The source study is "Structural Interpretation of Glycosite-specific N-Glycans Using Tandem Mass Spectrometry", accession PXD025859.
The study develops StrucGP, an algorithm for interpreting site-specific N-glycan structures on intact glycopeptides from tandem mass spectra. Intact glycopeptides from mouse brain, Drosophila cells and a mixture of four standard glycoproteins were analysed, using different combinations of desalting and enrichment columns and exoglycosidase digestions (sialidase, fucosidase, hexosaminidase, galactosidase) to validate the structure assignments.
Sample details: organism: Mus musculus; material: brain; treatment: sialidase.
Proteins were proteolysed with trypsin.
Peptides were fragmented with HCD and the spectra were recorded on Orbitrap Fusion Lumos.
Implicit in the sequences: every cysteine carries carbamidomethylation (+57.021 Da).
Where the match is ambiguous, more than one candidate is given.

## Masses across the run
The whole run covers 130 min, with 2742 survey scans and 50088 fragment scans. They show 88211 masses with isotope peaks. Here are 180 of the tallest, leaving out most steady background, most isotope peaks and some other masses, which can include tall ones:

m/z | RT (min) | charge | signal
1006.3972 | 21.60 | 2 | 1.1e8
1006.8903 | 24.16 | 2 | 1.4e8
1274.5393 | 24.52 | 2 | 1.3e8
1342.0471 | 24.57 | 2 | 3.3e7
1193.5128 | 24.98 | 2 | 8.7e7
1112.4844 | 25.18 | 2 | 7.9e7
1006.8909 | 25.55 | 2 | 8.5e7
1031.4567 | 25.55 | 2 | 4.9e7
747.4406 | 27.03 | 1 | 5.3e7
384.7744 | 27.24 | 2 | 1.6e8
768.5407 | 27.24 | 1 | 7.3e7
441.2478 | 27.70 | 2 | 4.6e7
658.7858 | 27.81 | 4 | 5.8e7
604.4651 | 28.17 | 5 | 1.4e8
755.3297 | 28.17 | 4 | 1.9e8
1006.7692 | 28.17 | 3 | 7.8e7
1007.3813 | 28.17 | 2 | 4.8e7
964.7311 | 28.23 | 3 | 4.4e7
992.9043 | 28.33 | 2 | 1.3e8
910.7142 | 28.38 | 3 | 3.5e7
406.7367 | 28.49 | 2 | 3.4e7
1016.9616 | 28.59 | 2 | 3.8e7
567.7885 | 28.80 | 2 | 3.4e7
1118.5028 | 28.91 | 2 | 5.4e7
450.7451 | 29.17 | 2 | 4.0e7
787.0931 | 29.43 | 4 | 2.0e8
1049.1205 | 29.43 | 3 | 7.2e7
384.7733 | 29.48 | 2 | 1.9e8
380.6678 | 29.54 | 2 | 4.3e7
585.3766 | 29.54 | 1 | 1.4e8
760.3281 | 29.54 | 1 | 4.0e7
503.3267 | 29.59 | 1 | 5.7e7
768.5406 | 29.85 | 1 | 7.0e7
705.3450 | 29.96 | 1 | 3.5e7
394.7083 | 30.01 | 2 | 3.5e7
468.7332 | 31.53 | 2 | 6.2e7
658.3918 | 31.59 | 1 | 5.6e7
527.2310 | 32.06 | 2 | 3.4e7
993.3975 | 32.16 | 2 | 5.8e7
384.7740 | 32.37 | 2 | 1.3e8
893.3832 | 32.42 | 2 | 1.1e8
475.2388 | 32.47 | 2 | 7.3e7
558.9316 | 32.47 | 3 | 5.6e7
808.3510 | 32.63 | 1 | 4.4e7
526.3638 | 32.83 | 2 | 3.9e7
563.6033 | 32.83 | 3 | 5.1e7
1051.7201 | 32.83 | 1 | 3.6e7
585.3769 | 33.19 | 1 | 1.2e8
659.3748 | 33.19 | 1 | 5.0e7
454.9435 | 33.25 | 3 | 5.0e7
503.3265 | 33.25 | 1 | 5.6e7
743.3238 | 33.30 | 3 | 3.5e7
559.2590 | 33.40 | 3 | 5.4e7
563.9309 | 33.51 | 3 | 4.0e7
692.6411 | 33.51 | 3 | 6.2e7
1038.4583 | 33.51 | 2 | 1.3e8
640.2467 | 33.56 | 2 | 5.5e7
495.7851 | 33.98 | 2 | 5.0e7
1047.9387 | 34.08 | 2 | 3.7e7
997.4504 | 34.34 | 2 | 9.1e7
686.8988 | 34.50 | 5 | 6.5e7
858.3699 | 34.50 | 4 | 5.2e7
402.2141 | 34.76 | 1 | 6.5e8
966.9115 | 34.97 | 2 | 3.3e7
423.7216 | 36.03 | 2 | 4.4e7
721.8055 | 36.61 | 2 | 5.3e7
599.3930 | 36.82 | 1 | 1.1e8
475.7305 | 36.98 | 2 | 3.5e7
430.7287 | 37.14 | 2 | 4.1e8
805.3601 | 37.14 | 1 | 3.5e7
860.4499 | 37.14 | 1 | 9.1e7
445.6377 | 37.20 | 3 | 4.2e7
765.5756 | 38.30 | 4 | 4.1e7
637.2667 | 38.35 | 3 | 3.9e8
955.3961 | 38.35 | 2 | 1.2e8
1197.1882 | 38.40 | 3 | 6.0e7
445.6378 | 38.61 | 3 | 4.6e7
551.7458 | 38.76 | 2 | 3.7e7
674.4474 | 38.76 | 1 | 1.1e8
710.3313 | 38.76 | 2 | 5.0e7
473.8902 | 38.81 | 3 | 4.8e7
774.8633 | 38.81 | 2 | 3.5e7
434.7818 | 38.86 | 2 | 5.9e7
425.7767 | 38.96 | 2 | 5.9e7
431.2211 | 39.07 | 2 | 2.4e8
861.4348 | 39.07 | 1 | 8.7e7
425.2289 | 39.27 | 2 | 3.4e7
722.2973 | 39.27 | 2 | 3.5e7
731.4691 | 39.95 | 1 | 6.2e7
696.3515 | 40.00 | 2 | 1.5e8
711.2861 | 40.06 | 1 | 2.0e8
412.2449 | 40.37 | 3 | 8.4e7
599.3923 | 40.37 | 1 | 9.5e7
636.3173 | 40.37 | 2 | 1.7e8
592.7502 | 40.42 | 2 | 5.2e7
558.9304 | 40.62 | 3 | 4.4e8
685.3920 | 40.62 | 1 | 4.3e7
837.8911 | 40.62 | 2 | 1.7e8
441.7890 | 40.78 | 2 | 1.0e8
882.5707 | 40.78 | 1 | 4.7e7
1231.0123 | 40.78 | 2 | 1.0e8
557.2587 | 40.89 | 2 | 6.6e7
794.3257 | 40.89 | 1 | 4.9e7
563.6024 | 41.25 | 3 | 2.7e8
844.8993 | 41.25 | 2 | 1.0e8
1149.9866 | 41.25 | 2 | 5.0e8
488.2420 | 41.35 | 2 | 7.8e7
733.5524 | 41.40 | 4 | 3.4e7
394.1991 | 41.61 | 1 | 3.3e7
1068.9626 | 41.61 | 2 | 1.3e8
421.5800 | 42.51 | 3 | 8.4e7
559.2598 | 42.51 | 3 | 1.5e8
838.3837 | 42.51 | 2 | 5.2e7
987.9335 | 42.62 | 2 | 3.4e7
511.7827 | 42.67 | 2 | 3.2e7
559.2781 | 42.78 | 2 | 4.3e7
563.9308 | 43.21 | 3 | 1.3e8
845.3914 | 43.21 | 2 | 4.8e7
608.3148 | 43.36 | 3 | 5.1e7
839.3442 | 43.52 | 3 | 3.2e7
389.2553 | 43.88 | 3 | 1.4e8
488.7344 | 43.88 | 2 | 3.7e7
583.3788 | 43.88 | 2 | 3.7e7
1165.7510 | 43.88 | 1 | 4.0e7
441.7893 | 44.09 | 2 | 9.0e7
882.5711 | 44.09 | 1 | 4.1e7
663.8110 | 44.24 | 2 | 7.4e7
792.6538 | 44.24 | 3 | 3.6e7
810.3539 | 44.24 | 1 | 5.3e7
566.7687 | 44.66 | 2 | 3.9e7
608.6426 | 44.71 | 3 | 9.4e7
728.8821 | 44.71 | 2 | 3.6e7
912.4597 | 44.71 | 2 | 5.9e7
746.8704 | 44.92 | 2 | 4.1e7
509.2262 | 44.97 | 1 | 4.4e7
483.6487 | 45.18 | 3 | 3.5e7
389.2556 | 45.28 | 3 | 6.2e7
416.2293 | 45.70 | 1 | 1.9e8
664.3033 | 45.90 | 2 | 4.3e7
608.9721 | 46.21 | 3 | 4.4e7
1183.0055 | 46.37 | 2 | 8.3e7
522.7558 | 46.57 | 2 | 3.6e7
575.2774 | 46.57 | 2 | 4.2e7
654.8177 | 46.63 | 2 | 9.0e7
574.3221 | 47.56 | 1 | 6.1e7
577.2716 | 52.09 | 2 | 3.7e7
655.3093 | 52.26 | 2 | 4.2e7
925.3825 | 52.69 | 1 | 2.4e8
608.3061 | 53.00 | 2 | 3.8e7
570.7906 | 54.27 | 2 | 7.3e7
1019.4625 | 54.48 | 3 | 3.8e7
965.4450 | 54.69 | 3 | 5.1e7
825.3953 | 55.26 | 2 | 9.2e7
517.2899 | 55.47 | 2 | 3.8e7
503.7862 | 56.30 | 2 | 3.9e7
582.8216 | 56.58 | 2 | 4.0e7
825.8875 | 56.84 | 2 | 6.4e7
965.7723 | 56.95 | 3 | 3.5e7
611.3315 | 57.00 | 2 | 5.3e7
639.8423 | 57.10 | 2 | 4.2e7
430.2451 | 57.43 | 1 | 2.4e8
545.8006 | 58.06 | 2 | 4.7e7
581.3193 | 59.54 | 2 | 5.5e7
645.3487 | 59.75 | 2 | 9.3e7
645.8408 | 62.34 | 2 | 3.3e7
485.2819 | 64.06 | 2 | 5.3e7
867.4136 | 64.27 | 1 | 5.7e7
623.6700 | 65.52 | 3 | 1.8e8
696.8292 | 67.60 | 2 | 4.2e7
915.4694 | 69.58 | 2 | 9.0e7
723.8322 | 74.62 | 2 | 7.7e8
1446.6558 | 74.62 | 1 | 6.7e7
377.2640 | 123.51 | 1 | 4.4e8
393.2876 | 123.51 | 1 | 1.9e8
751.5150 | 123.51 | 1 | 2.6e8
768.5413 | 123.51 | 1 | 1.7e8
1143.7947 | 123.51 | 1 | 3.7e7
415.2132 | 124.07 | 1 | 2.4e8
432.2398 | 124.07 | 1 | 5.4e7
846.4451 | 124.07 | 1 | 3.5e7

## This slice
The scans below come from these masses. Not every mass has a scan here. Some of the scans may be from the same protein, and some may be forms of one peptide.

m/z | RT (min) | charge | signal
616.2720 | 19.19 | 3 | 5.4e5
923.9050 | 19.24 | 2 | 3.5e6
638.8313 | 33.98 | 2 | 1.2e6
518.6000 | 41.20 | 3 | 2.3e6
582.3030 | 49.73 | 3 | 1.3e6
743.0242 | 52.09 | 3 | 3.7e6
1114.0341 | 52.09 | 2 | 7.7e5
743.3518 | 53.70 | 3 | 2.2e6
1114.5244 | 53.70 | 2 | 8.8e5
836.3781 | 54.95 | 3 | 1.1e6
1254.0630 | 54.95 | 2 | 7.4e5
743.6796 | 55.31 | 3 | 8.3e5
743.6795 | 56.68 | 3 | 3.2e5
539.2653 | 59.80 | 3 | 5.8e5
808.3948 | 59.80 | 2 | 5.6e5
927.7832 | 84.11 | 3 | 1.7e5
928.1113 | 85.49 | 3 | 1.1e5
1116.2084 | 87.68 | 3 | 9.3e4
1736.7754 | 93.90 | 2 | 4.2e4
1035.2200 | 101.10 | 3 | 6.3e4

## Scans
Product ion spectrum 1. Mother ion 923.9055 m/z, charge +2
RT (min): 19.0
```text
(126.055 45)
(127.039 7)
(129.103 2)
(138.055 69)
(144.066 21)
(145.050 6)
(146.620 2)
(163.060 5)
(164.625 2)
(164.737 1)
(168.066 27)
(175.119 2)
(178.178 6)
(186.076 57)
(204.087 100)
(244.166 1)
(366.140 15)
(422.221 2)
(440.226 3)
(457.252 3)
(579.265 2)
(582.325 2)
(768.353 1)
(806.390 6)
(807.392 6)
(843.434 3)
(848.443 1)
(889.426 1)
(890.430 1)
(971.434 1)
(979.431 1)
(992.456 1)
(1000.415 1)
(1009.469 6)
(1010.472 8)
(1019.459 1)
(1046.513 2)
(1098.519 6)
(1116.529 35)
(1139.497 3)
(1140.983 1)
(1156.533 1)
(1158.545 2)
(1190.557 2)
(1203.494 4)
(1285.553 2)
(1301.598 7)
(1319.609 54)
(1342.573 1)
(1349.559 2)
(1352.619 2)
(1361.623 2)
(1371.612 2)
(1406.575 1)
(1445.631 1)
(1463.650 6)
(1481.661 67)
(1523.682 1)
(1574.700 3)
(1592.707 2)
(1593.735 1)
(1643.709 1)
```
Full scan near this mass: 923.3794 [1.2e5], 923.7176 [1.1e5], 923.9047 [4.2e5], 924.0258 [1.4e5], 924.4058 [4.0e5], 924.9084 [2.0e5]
Match: no peptide assigned

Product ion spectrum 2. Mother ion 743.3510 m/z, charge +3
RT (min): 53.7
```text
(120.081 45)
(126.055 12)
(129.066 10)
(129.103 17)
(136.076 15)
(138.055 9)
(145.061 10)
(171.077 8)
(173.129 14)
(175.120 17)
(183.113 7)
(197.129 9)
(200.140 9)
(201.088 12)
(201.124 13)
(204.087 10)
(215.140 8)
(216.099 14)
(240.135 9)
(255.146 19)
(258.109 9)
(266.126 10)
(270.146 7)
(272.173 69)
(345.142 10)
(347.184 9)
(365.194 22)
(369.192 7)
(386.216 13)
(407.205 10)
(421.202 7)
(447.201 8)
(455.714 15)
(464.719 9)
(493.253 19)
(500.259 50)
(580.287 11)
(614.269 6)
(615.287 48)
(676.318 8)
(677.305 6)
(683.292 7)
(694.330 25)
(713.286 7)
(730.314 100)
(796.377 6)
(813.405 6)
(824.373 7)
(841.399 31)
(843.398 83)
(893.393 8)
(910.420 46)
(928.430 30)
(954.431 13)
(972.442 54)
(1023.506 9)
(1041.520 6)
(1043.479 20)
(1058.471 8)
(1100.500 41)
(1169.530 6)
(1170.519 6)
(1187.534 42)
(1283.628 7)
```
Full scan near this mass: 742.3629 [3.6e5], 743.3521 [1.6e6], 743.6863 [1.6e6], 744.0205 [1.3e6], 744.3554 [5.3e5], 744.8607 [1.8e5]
Match: NLHQSNFSLSGAQ(deam)IDDNNPR
Match confidence: 99%
Alternative assignments: nothing close
Assigned peaks: Imm-F (120.081) | int. GA (129.066) | int. SG (145.061) | int. SL-CO (173.129) | y1 (175.120) | int. SL-H2O (183.113) | a2 (200.140) | int. AQ(deam) (201.088) | int. SL (201.124) | int. QS (216.099) | y2-NH3 (255.146) | int. GAQ(deam) (258.109) | int. HQ (266.126) | y2 (272.173) | int. SGAQ(deam) (345.142) | b3-H2O (347.184) | b3 (365.194) | y3-NH3 (369.192) | y3 (386.216) | b7++ (421.202) | b8-H2O++ (455.714) | b8++ (464.719) | b4 (493.253) | y4 (500.259) | b5 (580.287) | y5 (615.287) | b6-H2O (676.318) | b6-NH3 (677.305) | b6 (694.330) | y6-NH3 (713.286) | y6 (730.314) | a7 (813.405) | b7-NH3 (824.373) | b7 (841.399) | y7 (843.398) | b8-H2O (910.420) | b8 (928.430) | y8-H2O (954.431) | y8 (972.442) | b9-H2O (1023.506) | b9 (1041.520) | y9 (1043.479) | y10 (1100.500) | y11-H2O (1169.530) | y11 (1187.534)

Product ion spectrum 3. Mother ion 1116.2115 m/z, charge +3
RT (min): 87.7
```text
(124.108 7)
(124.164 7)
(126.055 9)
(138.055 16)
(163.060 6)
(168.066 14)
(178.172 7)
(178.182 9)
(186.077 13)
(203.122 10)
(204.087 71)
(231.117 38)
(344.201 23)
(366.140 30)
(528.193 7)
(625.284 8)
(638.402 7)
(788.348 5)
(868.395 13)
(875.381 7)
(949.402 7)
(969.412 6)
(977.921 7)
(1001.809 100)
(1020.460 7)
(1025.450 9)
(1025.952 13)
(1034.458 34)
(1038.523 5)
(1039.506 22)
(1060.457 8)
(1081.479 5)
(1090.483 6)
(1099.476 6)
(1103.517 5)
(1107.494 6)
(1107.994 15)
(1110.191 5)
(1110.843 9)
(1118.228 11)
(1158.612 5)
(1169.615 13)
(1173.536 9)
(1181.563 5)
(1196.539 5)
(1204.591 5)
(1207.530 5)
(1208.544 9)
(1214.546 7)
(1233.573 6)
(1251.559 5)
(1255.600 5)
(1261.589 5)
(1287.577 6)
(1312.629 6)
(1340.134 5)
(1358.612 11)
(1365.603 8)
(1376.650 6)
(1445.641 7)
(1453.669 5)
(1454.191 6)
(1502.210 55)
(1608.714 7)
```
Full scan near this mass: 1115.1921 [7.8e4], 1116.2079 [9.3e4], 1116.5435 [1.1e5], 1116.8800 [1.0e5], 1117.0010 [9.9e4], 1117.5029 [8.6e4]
Match: no peptide assigned

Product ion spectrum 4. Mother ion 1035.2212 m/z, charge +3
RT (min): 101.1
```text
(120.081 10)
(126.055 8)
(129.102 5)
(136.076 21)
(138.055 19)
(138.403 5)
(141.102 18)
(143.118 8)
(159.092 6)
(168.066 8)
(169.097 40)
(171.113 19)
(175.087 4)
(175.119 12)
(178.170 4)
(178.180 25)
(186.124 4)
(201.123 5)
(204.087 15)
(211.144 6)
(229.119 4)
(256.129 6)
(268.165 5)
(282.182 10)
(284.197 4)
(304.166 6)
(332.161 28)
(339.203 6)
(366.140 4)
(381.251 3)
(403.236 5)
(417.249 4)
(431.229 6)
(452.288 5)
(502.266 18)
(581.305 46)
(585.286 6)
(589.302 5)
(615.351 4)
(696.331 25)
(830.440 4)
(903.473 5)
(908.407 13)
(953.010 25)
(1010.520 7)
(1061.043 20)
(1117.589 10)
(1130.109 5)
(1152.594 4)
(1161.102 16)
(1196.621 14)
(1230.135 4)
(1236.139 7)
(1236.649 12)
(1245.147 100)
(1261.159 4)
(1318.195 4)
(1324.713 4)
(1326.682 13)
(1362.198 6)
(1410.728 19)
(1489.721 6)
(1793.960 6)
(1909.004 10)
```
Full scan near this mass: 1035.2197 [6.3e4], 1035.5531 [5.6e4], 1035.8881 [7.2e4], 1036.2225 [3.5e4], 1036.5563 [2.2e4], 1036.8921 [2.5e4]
Match: VALPAYPASLTDVSLVLSELRPN(deam)DSGVYR
Match confidence: 98%
Alternative assignments: nothing close
Assigned peaks: Imm-Y (136.076) | int. PA-CO (141.102) | a2 (143.118) | int. PA (169.097) | b2 (171.113) | y1 (175.119) | int. SL (201.123) | int. LP (211.144) | int. PAS (256.129) | int. ALP (282.182) | b3 (284.197) | int. PAY (332.161) | b4 (381.251) | b5 (452.288) | y5 (581.305) | int. PASLTD (585.286) | y10++ (589.302) | b6 (615.351) | y6 (696.331) | y16++ (903.473) | y8 (908.407) | y17++ (953.010) | y18++ (1010.520) | y19++ (1061.043) | y20++ (1117.589) | y21-NH3++ (1152.594) | y21++ (1161.102) | y22++ (1196.621) | y23-H2O++ (1236.139) | y23-H2O++ M+1 (1236.649) | y23++ (1245.147) | y24++ (1326.682) | y25++ (1362.198) | y26++ (1410.728) | y13-NH3 (1489.721)

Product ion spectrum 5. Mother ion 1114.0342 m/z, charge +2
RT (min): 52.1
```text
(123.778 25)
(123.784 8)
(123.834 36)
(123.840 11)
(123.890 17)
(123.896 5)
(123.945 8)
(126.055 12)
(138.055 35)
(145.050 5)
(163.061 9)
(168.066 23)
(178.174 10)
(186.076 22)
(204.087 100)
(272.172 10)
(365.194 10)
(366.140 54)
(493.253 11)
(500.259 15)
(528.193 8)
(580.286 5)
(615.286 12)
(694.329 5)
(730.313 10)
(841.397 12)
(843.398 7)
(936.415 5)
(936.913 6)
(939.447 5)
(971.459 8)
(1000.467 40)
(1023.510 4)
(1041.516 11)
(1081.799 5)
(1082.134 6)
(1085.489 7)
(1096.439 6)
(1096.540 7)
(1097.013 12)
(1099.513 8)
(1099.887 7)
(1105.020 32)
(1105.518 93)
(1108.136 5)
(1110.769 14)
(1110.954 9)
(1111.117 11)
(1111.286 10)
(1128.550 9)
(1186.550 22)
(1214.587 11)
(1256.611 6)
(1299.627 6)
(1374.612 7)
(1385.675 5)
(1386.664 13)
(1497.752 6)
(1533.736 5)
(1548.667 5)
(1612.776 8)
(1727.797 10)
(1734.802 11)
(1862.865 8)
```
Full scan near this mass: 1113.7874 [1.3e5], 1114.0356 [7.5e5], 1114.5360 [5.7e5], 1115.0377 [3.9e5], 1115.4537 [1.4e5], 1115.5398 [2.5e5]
Compared with scan 2, the neutral mass is about 0.98 Da lighter. Recurring here: that scan's b6, b7, b9, y2, y4, y5, y6 and y7. Shifted by that mass: scan 2's y8 to 971.459, y10 to 1099.513, y11 to 1186.550.
Match: NLHQSNFSLSGAQIDDNNPR
Match confidence: 99%
Alternative assignments: nothing close
Assigned peaks: y2 (272.172) | b3 (365.194) | b4 (493.253) | y4 (500.259) | b5 (580.286) | y5 (615.286) | b6 (694.329) | y6 (730.313) | b7 (841.397) | y7 (843.398) | y8 (971.459) | y18++ (1000.467) | b9-H2O (1023.510) | b9 (1041.516) | y10 (1099.513) | parent-H2O++ (1105.020) | parent-NH3++ (1105.518) | b10 (1128.550) | y11 (1186.550) | b12 (1256.611) | y12 (1299.627) | y13 (1386.664) | b14 (1497.752) | y14 (1533.736) | b15 (1612.776) | b16 (1727.797) | y16 (1734.802) | y17 (1862.865)

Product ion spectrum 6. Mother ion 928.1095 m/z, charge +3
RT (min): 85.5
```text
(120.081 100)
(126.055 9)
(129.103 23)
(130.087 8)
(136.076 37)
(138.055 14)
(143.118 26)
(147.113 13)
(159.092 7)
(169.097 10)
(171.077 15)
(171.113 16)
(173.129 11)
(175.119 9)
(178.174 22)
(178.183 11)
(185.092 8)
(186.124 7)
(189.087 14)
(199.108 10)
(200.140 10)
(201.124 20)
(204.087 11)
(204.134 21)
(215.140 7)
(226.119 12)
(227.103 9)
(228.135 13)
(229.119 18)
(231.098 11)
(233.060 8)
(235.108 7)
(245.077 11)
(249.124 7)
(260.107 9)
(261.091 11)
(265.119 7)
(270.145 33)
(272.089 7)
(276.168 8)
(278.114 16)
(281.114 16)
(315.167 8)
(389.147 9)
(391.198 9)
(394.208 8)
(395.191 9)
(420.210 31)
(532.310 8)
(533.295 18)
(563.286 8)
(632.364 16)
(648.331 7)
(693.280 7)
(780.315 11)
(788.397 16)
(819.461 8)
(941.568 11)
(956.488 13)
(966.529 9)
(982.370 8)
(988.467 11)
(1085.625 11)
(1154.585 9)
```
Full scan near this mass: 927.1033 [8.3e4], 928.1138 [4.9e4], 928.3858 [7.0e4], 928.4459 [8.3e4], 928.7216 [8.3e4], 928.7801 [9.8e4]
Match: STVEYNIFEGMECHGSPLVVISQ(deam)GK
Match confidence: 90%
Alternative assignments: nothing close
Assigned peaks: Imm-F (120.081) | y1-H2O (129.103) | y1-NH3 (130.087) | Imm-Y (136.076) | y1 (147.113) | b2-H2O (171.077) | y2-H2O (186.124) | b2 (189.087) | y2 (204.134) | b3-H2O (270.145) | y3-H2O (315.167) | int. YNI (391.198) | y4 (420.210) | y5 (533.295) | y6 (632.364) | y9 (941.568) | y18++ (988.467) | y11 (1085.625)

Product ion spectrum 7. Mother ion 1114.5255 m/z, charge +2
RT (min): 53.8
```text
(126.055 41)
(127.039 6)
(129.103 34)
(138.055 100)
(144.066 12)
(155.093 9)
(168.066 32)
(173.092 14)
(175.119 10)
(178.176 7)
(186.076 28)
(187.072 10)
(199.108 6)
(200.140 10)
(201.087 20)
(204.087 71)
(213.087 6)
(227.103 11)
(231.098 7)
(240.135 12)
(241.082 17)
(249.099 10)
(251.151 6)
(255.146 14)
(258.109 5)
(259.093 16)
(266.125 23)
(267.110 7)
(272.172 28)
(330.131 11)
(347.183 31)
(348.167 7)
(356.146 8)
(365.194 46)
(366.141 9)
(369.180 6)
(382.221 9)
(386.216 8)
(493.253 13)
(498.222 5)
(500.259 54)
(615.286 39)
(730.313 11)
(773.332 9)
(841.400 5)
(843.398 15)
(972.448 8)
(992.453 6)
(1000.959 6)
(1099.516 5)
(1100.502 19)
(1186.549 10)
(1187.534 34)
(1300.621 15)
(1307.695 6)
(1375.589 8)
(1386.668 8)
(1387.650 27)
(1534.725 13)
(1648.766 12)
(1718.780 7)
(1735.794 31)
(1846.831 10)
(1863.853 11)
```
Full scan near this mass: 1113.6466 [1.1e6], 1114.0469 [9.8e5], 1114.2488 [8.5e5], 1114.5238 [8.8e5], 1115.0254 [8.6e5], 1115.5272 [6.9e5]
Same neutral mass as scan 2, at another charge and at about the same time. Shared peaks include that scan's y3, y4, y5, y6, y7, y8, y10 and y11.
Match: NLHQSNFSLSGAQ(deam)IDDNNPR
Match confidence: 98%
Alternative assignments: nothing close
Assigned peaks: int. AQ(deam)-CO (173.092) | y1 (175.119) | a2 (200.140) | int. AQ(deam) (201.087) | int. LH (251.151) | y2-NH3 (255.146) | int. GAQ(deam) (258.109) | int. HQ (266.125) | y2 (272.172) | b3-H2O (347.183) | b3-NH3 (348.167) | b3 (365.194) | y3 (386.216) | b4 (493.253) | y4 (500.259) | y5 (615.286) | y6 (730.313) | b7 (841.400) | y7 (843.398) | y8 (972.448) | y18-NH3++ (992.453) | y18++ (1000.959) | y10 (1100.502) | y11 (1187.534) | y12 (1300.621) | y13 (1387.650) | y14 (1534.725) | y15 (1648.766) | y16-NH3 (1718.780) | y16 (1735.794) | y17-NH3 (1846.831) | y17 (1863.853)

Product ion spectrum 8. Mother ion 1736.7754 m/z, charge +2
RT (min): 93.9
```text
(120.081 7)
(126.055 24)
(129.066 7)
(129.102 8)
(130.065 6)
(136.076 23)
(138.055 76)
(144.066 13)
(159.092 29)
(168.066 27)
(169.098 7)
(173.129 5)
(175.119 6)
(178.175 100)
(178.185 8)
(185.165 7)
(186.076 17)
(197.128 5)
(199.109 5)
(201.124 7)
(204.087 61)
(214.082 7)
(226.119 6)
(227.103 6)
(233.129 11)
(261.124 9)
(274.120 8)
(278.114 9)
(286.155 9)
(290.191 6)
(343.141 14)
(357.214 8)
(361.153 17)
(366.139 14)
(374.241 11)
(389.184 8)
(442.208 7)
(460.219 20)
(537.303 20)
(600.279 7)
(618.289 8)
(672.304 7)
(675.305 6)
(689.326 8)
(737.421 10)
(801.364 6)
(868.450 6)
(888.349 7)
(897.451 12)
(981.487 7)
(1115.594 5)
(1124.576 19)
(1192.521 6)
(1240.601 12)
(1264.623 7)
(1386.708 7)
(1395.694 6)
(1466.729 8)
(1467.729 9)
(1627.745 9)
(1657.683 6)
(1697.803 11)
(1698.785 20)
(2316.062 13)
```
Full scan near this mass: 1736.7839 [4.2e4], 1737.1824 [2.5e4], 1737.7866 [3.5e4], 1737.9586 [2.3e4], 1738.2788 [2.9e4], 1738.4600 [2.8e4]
Match: SSWVMTCAYAPSGNYVACGGLDN(deam)ICSIYNLK
Match confidence: 35%
Alternative assignments: nothing close
Assigned peaks: y1-H2O (129.102) | Imm-Y (136.076) | Imm-W (159.092) | b3-H2O (343.141) | y3-NH3 (357.214) | b3 (361.153) | y3 (374.241) | b4-H2O (442.208) | b4 (460.219) | y4 (537.303) | int. PSGNYV (618.289) | y6 (737.421) | y7 (897.451) | y10 (1240.601) | y13 (1467.729) | y14 (1627.745) | b15-H2O (1657.683) | y15 (1698.785) | y21 (2316.062)

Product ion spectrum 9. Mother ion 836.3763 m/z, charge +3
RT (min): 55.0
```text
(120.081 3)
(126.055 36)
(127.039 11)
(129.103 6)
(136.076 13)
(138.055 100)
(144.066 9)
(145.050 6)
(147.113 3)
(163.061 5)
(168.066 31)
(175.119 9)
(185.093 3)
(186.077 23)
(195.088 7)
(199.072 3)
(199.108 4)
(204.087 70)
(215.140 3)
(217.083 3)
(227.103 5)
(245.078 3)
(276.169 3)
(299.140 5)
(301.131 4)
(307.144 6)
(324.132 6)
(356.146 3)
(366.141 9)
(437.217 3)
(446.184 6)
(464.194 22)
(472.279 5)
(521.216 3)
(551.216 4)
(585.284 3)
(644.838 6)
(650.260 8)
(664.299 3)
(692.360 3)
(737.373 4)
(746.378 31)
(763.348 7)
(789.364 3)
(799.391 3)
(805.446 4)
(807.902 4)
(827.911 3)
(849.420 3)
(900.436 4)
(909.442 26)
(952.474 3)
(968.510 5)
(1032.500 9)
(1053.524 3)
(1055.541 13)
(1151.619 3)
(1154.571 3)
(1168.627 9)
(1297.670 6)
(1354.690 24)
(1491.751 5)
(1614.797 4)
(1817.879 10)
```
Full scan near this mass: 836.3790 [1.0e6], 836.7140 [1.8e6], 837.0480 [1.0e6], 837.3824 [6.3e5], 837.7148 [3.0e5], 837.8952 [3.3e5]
Match: YYHGELSYLN(HexNAc2Hex3)VTR
Match confidence: 90%
Alternative assignments: nothing close
Assigned peaks: Imm-Y (136.076) | ox HexNAc fragment (138.055) | ox HexNAc fragment (144.066) | ox HexNAc-2H2O (168.066) | y1 (175.119) | ox HexNAc-H2O (186.077) | int. HG (195.088) | ox HexNAc (204.087) | y2 (276.169) | a2 (299.140) | int. YH (301.131) | int. HGE (324.132) | ox HexHexNAc (366.141) | int. HGEL (437.217) | b3-H2O (446.184) | b3 (464.194) | b4 (521.216) | y11++ (644.838) | b5 (650.260) | b6 (763.348) | Y0++ (807.902) | Y1++ (909.442) | y10 (1151.619) | Y0 (1614.797) | Y1 (1817.879)

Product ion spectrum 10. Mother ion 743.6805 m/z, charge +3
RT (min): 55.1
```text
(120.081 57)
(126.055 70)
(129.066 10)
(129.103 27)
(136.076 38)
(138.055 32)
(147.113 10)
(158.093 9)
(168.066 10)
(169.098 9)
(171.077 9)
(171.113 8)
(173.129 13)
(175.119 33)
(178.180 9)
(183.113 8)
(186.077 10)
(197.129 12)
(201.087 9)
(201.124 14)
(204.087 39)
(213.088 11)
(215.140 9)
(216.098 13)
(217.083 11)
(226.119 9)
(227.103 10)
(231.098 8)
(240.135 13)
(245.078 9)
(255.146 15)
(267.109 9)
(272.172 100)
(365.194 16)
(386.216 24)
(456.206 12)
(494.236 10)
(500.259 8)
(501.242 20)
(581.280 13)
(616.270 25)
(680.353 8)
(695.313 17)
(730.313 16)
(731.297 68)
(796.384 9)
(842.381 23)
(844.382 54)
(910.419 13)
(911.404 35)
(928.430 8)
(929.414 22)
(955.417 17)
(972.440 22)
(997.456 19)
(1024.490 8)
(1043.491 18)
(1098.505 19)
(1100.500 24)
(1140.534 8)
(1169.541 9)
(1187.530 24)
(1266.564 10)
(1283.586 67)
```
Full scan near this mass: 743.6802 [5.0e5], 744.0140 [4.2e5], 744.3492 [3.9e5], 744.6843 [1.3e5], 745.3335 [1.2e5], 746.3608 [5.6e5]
Compared with scan 7, the neutral mass is about 0.98 Da heavier. Shared peaks include scan 7's b3, y1, y2, y3, y8, y10 and y11. Shifted by that mass: scan 7's b4 to 494.236, b7 to 842.381, y4 to 501.242, y5 to 616.270, y6 to 731.297.
Match: NLHQ(deam)SNFSLSGAQIDDN(deam)NPR
Match confidence: 75%
Alternative assignments: NLHQ(deam)SNFSLSGAQIDDNN(deam)PR [15%]
Assigned peaks, assuming the first: Imm-F (120.081) | int. GA (129.066) | y1-NH3 (158.093) | int. SL-CO (173.129) | y1 (175.119) | int. SL-H2O (183.113) | int. SL (201.124) | int. SGA (216.098) | int. Q(deam)S (217.083) | y2-NH3 (255.146) | int. HQ(deam) (267.109) | y2 (272.172) | b3 (365.194) | y3 (386.216) | b8-H2O++ (456.206) | b4 (494.236) | y4 (501.242) | y5 (616.270) | b6 (695.313) | y6 (731.297) | b7 (842.381) | y7 (844.382) | b8-H2O (911.404) | b8 (929.414) | y8-NH3 (955.417) | y8 (972.440) | b9-H2O (1024.490) | y10 (1100.500) | y11 (1187.530) | y12-NH3 (1283.586)

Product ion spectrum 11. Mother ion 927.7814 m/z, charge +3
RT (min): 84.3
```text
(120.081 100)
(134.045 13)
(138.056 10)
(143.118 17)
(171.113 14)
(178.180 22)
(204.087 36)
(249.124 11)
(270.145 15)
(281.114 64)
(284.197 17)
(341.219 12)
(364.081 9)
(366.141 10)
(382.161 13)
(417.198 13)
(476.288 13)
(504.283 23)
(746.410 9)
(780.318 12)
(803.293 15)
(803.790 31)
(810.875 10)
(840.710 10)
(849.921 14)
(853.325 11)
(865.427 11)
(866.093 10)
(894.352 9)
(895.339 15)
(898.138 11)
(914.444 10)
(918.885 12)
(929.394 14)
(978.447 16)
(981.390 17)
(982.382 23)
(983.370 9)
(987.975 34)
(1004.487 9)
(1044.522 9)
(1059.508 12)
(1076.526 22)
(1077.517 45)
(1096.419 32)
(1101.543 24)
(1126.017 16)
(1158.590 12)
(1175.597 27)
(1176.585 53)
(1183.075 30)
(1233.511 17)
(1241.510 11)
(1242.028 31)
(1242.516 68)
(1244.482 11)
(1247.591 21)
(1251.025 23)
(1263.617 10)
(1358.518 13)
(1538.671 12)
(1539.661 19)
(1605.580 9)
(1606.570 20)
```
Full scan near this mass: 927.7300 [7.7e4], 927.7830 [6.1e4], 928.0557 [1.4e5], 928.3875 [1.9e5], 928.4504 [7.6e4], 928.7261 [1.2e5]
Match: STVEYNIFEGMECHGSPLVVISQGK
Match confidence: 90%
Alternative assignments: nothing close
Assigned peaks: Imm-F (120.081) | b3-H2O (270.145) | b4 (417.198) | y16++ (849.921) | y17++ (914.444) | y18++ (987.975) | y19++ (1044.522) | y20++ (1101.543) | y21++ (1183.075) | y22++ (1247.591)

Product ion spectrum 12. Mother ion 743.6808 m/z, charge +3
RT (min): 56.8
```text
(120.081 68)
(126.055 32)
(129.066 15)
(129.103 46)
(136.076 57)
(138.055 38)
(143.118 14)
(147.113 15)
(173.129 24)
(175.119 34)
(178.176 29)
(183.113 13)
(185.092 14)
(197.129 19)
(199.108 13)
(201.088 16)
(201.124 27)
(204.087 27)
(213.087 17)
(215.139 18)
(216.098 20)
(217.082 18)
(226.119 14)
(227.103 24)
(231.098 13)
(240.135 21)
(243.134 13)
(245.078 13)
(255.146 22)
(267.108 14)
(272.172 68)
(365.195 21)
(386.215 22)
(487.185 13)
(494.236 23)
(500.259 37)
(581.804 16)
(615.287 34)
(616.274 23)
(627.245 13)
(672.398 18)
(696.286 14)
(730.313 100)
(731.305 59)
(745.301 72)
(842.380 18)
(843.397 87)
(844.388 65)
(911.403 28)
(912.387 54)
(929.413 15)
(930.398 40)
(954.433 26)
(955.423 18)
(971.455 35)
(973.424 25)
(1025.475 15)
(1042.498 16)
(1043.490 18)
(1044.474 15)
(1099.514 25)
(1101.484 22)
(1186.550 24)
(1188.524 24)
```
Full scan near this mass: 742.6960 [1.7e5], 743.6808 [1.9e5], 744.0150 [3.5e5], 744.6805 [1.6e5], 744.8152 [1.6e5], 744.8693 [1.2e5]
Compared with scan 7, the neutral mass is about 0.98 Da heavier. Recurring here: that scan's b3, y1, y2, y3, y4, y5, y6 and y7. Shifted by that mass: scan 7's b4 to 494.236.
Match: NLHQ(deam)SN(deam)FSLSGAQIDDNNPR
Match confidence: 85%
Alternative assignments: N(deam)LHQSN(deam)FSLSGAQIDDNNPR [5%]
Assigned peaks, assuming the first: Imm-F (120.081) | int. GA (129.066) | int. SL-CO (173.129) | y1 (175.119) | int. SL-H2O (183.113) | int. SL (201.124) | int. SGA (216.098) | int. Q(deam)S (217.082) | y2-NH3 (255.146) | int. HQ(deam) (267.108) | y2 (272.172) | b3 (365.195) | y3 (386.215) | b4 (494.236) | y4 (500.259) | y5 (615.287) | y6 (730.313) | y7 (843.397) | b8-H2O (912.387) | b8 (930.398) | y8-NH3 (954.433) | y8 (971.455) | b9-H2O (1025.475) | y9 (1042.498) | b9 (1043.490) | y10 (1099.514) | y11 (1186.550)

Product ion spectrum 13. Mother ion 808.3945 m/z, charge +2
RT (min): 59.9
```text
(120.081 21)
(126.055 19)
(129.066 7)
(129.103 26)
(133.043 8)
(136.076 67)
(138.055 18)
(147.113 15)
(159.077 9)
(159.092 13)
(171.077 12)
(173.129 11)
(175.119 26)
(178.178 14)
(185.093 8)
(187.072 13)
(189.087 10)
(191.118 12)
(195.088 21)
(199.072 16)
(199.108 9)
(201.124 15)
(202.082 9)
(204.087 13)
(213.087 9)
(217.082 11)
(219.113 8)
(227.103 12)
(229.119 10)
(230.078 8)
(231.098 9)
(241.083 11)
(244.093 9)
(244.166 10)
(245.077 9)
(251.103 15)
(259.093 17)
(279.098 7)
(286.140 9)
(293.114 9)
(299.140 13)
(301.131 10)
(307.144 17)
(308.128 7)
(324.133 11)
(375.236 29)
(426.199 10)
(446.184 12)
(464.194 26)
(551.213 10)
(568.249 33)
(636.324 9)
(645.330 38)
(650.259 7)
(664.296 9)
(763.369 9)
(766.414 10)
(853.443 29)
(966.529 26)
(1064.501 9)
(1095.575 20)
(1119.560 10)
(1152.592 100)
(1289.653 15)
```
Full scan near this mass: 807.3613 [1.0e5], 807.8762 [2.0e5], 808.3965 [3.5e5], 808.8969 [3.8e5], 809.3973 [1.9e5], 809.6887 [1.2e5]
Match: YYHGELSYLN(deam)VTR
Match confidence: 98%
Alternative assignments: nothing close
Assigned peaks: Imm-Y (136.076) | int. GE-CO (159.077) | int. LS-CO (173.129) | y1 (175.119) | int. GE (187.072) | int. HG (195.088) | int. LS (201.124) | int. LN(deam) (229.119) | int. SY (251.103) | a2 (299.140) | int. YH (301.131) | int. HGE (324.133) | y3 (375.236) | b3-H2O (446.184) | b3 (464.194) | y11-H2O++ (636.324) | y11++ (645.330) | b5 (650.259) | y6 (766.414) | y7 (853.443) | y8 (966.529) | y9 (1095.575) | y10 (1152.592) | y11 (1289.653)

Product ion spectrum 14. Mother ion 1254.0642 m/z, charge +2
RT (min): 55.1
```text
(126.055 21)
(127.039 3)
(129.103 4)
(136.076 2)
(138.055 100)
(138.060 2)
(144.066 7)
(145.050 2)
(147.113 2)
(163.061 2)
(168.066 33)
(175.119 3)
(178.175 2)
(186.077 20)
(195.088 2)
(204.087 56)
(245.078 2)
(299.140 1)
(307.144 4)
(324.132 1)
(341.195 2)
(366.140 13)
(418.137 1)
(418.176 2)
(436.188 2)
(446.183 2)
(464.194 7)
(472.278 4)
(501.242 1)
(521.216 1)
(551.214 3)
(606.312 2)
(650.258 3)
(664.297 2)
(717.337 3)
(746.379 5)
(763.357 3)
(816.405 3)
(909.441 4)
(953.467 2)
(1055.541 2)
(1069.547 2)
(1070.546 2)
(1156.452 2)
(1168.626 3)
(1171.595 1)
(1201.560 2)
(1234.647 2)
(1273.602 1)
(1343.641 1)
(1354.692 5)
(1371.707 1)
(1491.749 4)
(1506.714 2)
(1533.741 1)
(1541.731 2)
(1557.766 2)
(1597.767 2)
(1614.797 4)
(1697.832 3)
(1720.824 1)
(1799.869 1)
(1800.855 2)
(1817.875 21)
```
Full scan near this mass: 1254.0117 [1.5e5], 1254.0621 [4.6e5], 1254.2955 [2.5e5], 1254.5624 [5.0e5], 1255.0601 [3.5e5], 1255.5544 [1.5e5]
Match: YYHGELSYLN(HexNAc2Hex3)VTR
Match confidence: 90%
Alternative assignments: nothing close
Assigned peaks: Imm-Y (136.076) | ox HexNAc fragment (138.055) | ox HexNAc fragment (144.066) | ox HexNAc-2H2O (168.066) | y1 (175.119) | ox HexNAc-H2O (186.077) | int. HG (195.088) | ox HexNAc (204.087) | a2 (299.140) | int. HGE (324.132) | ox HexHexNAc (366.140) | b3-H2O (446.183) | b3 (464.194) | b4 (521.216) | b5 (650.258) | Y1++ (909.441) | Y0 (1614.797) | Y1 (1817.875)

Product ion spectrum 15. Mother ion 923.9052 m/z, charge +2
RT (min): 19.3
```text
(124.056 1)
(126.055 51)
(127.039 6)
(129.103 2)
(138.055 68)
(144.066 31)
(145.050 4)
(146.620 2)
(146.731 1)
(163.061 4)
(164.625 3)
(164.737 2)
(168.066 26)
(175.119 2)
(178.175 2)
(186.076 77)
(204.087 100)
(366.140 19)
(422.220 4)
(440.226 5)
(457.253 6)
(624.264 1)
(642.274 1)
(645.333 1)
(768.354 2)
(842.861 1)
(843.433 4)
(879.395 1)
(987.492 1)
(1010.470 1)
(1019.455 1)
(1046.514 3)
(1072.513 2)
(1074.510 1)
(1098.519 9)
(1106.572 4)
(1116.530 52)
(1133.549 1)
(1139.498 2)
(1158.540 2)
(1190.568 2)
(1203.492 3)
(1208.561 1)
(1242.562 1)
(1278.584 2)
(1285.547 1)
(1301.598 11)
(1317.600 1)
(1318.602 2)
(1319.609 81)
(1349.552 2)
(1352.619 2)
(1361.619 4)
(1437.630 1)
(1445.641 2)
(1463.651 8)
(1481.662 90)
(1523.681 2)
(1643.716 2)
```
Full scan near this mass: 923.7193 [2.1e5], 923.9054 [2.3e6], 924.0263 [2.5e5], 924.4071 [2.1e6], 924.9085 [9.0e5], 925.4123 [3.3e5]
Match: EGSPTSTPGGAR, carrying O-linked sugar of composition HexNAc2Hex2 (+730.264 Da) at an undetermined site
Match confidence: 90%
Alternative assignments: nothing close
Assigned peaks: ox HexNAc fragment (138.055) | ox HexNAc fragment (144.066) | ox HexNAc-2H2O (168.066) | y1 (175.119) | ox HexNAc-H2O (186.076) | ox HexNAc (204.087) | ox HexHexNAc (366.140) | y9++ (422.220) | y5-NH3 (440.226) | y5 (457.253) | b7-H2O (642.274) | y7 (645.333) | y9 (843.433) | y11 (987.492) | Y0 (1116.530) | Y1 (1319.609)

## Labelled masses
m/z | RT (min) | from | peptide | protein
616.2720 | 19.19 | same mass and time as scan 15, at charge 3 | EGSPTSTPGGAR plus O-linked sugar of composition HexNAc2Hex2 (+730.264 Da), site not determined | Bcan
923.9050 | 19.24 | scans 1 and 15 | EGSPTSTPGGAR, carrying O-linked sugar of composition HexNAc2Hex2 (+730.264 Da) at an undetermined site | Bcan
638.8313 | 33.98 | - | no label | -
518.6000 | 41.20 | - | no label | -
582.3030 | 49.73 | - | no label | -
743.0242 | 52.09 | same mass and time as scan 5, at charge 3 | NLHQSNFSLSGAQIDDNNPR | Crmp1
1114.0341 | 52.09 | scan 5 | NLHQSNFSLSGAQIDDNNPR | Crmp1
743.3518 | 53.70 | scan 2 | NLHQSNFSLSGAQ(deam)IDDNNPR | Crmp1
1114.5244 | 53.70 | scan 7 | NLHQSNFSLSGAQ(deam)IDDNNPR | Crmp1
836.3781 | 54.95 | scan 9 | YYHGELSYLN(HexNAc2Hex3)VTR | Ctsd
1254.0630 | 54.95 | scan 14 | YYHGELSYLN(HexNAc2Hex3)VTR | Ctsd
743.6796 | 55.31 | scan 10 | NLHQ(deam)SNFSLSGAQIDDN(deam)NPR (site uncertain) | Crmp1
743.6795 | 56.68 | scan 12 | NLHQ(deam)SN(deam)FSLSGAQIDDNNPR (site uncertain) | Crmp1
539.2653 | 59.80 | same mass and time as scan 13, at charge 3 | YYHGELSYLN(deam)VTR | Ctsd
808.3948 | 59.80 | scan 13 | YYHGELSYLN(deam)VTR | Ctsd
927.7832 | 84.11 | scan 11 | STVEYNIFEGMECHGSPLVVISQGK | Crmp1
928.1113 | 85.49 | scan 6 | STVEYNIFEGMECHGSPLVVISQ(deam)GK | Crmp1
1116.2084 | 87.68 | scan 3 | no label | -
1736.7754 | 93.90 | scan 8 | SSWVMTCAYAPSGNYVACGGLDN(deam)ICSIYNLK (only a guess) | Gnb1 (or a close relative), if the peptide is right
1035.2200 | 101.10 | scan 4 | VALPAYPASLTDVSLVLSELRPN(deam)DSGVYR | Bcan

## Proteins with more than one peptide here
- Scans 2, 5, 6, 7, 10, 11 and 12: 2 peptides of Dihydropyrimidinase-related protein 1 (Crmp1, P97427). These scans cover residues 427-451 and 533-552 of its 572 residues.
- Scans 4 and 15: 2 peptides of Brevican core protein (Bcan, Q61361). These scans cover residues 107-135 and 527-538 of its 883 residues.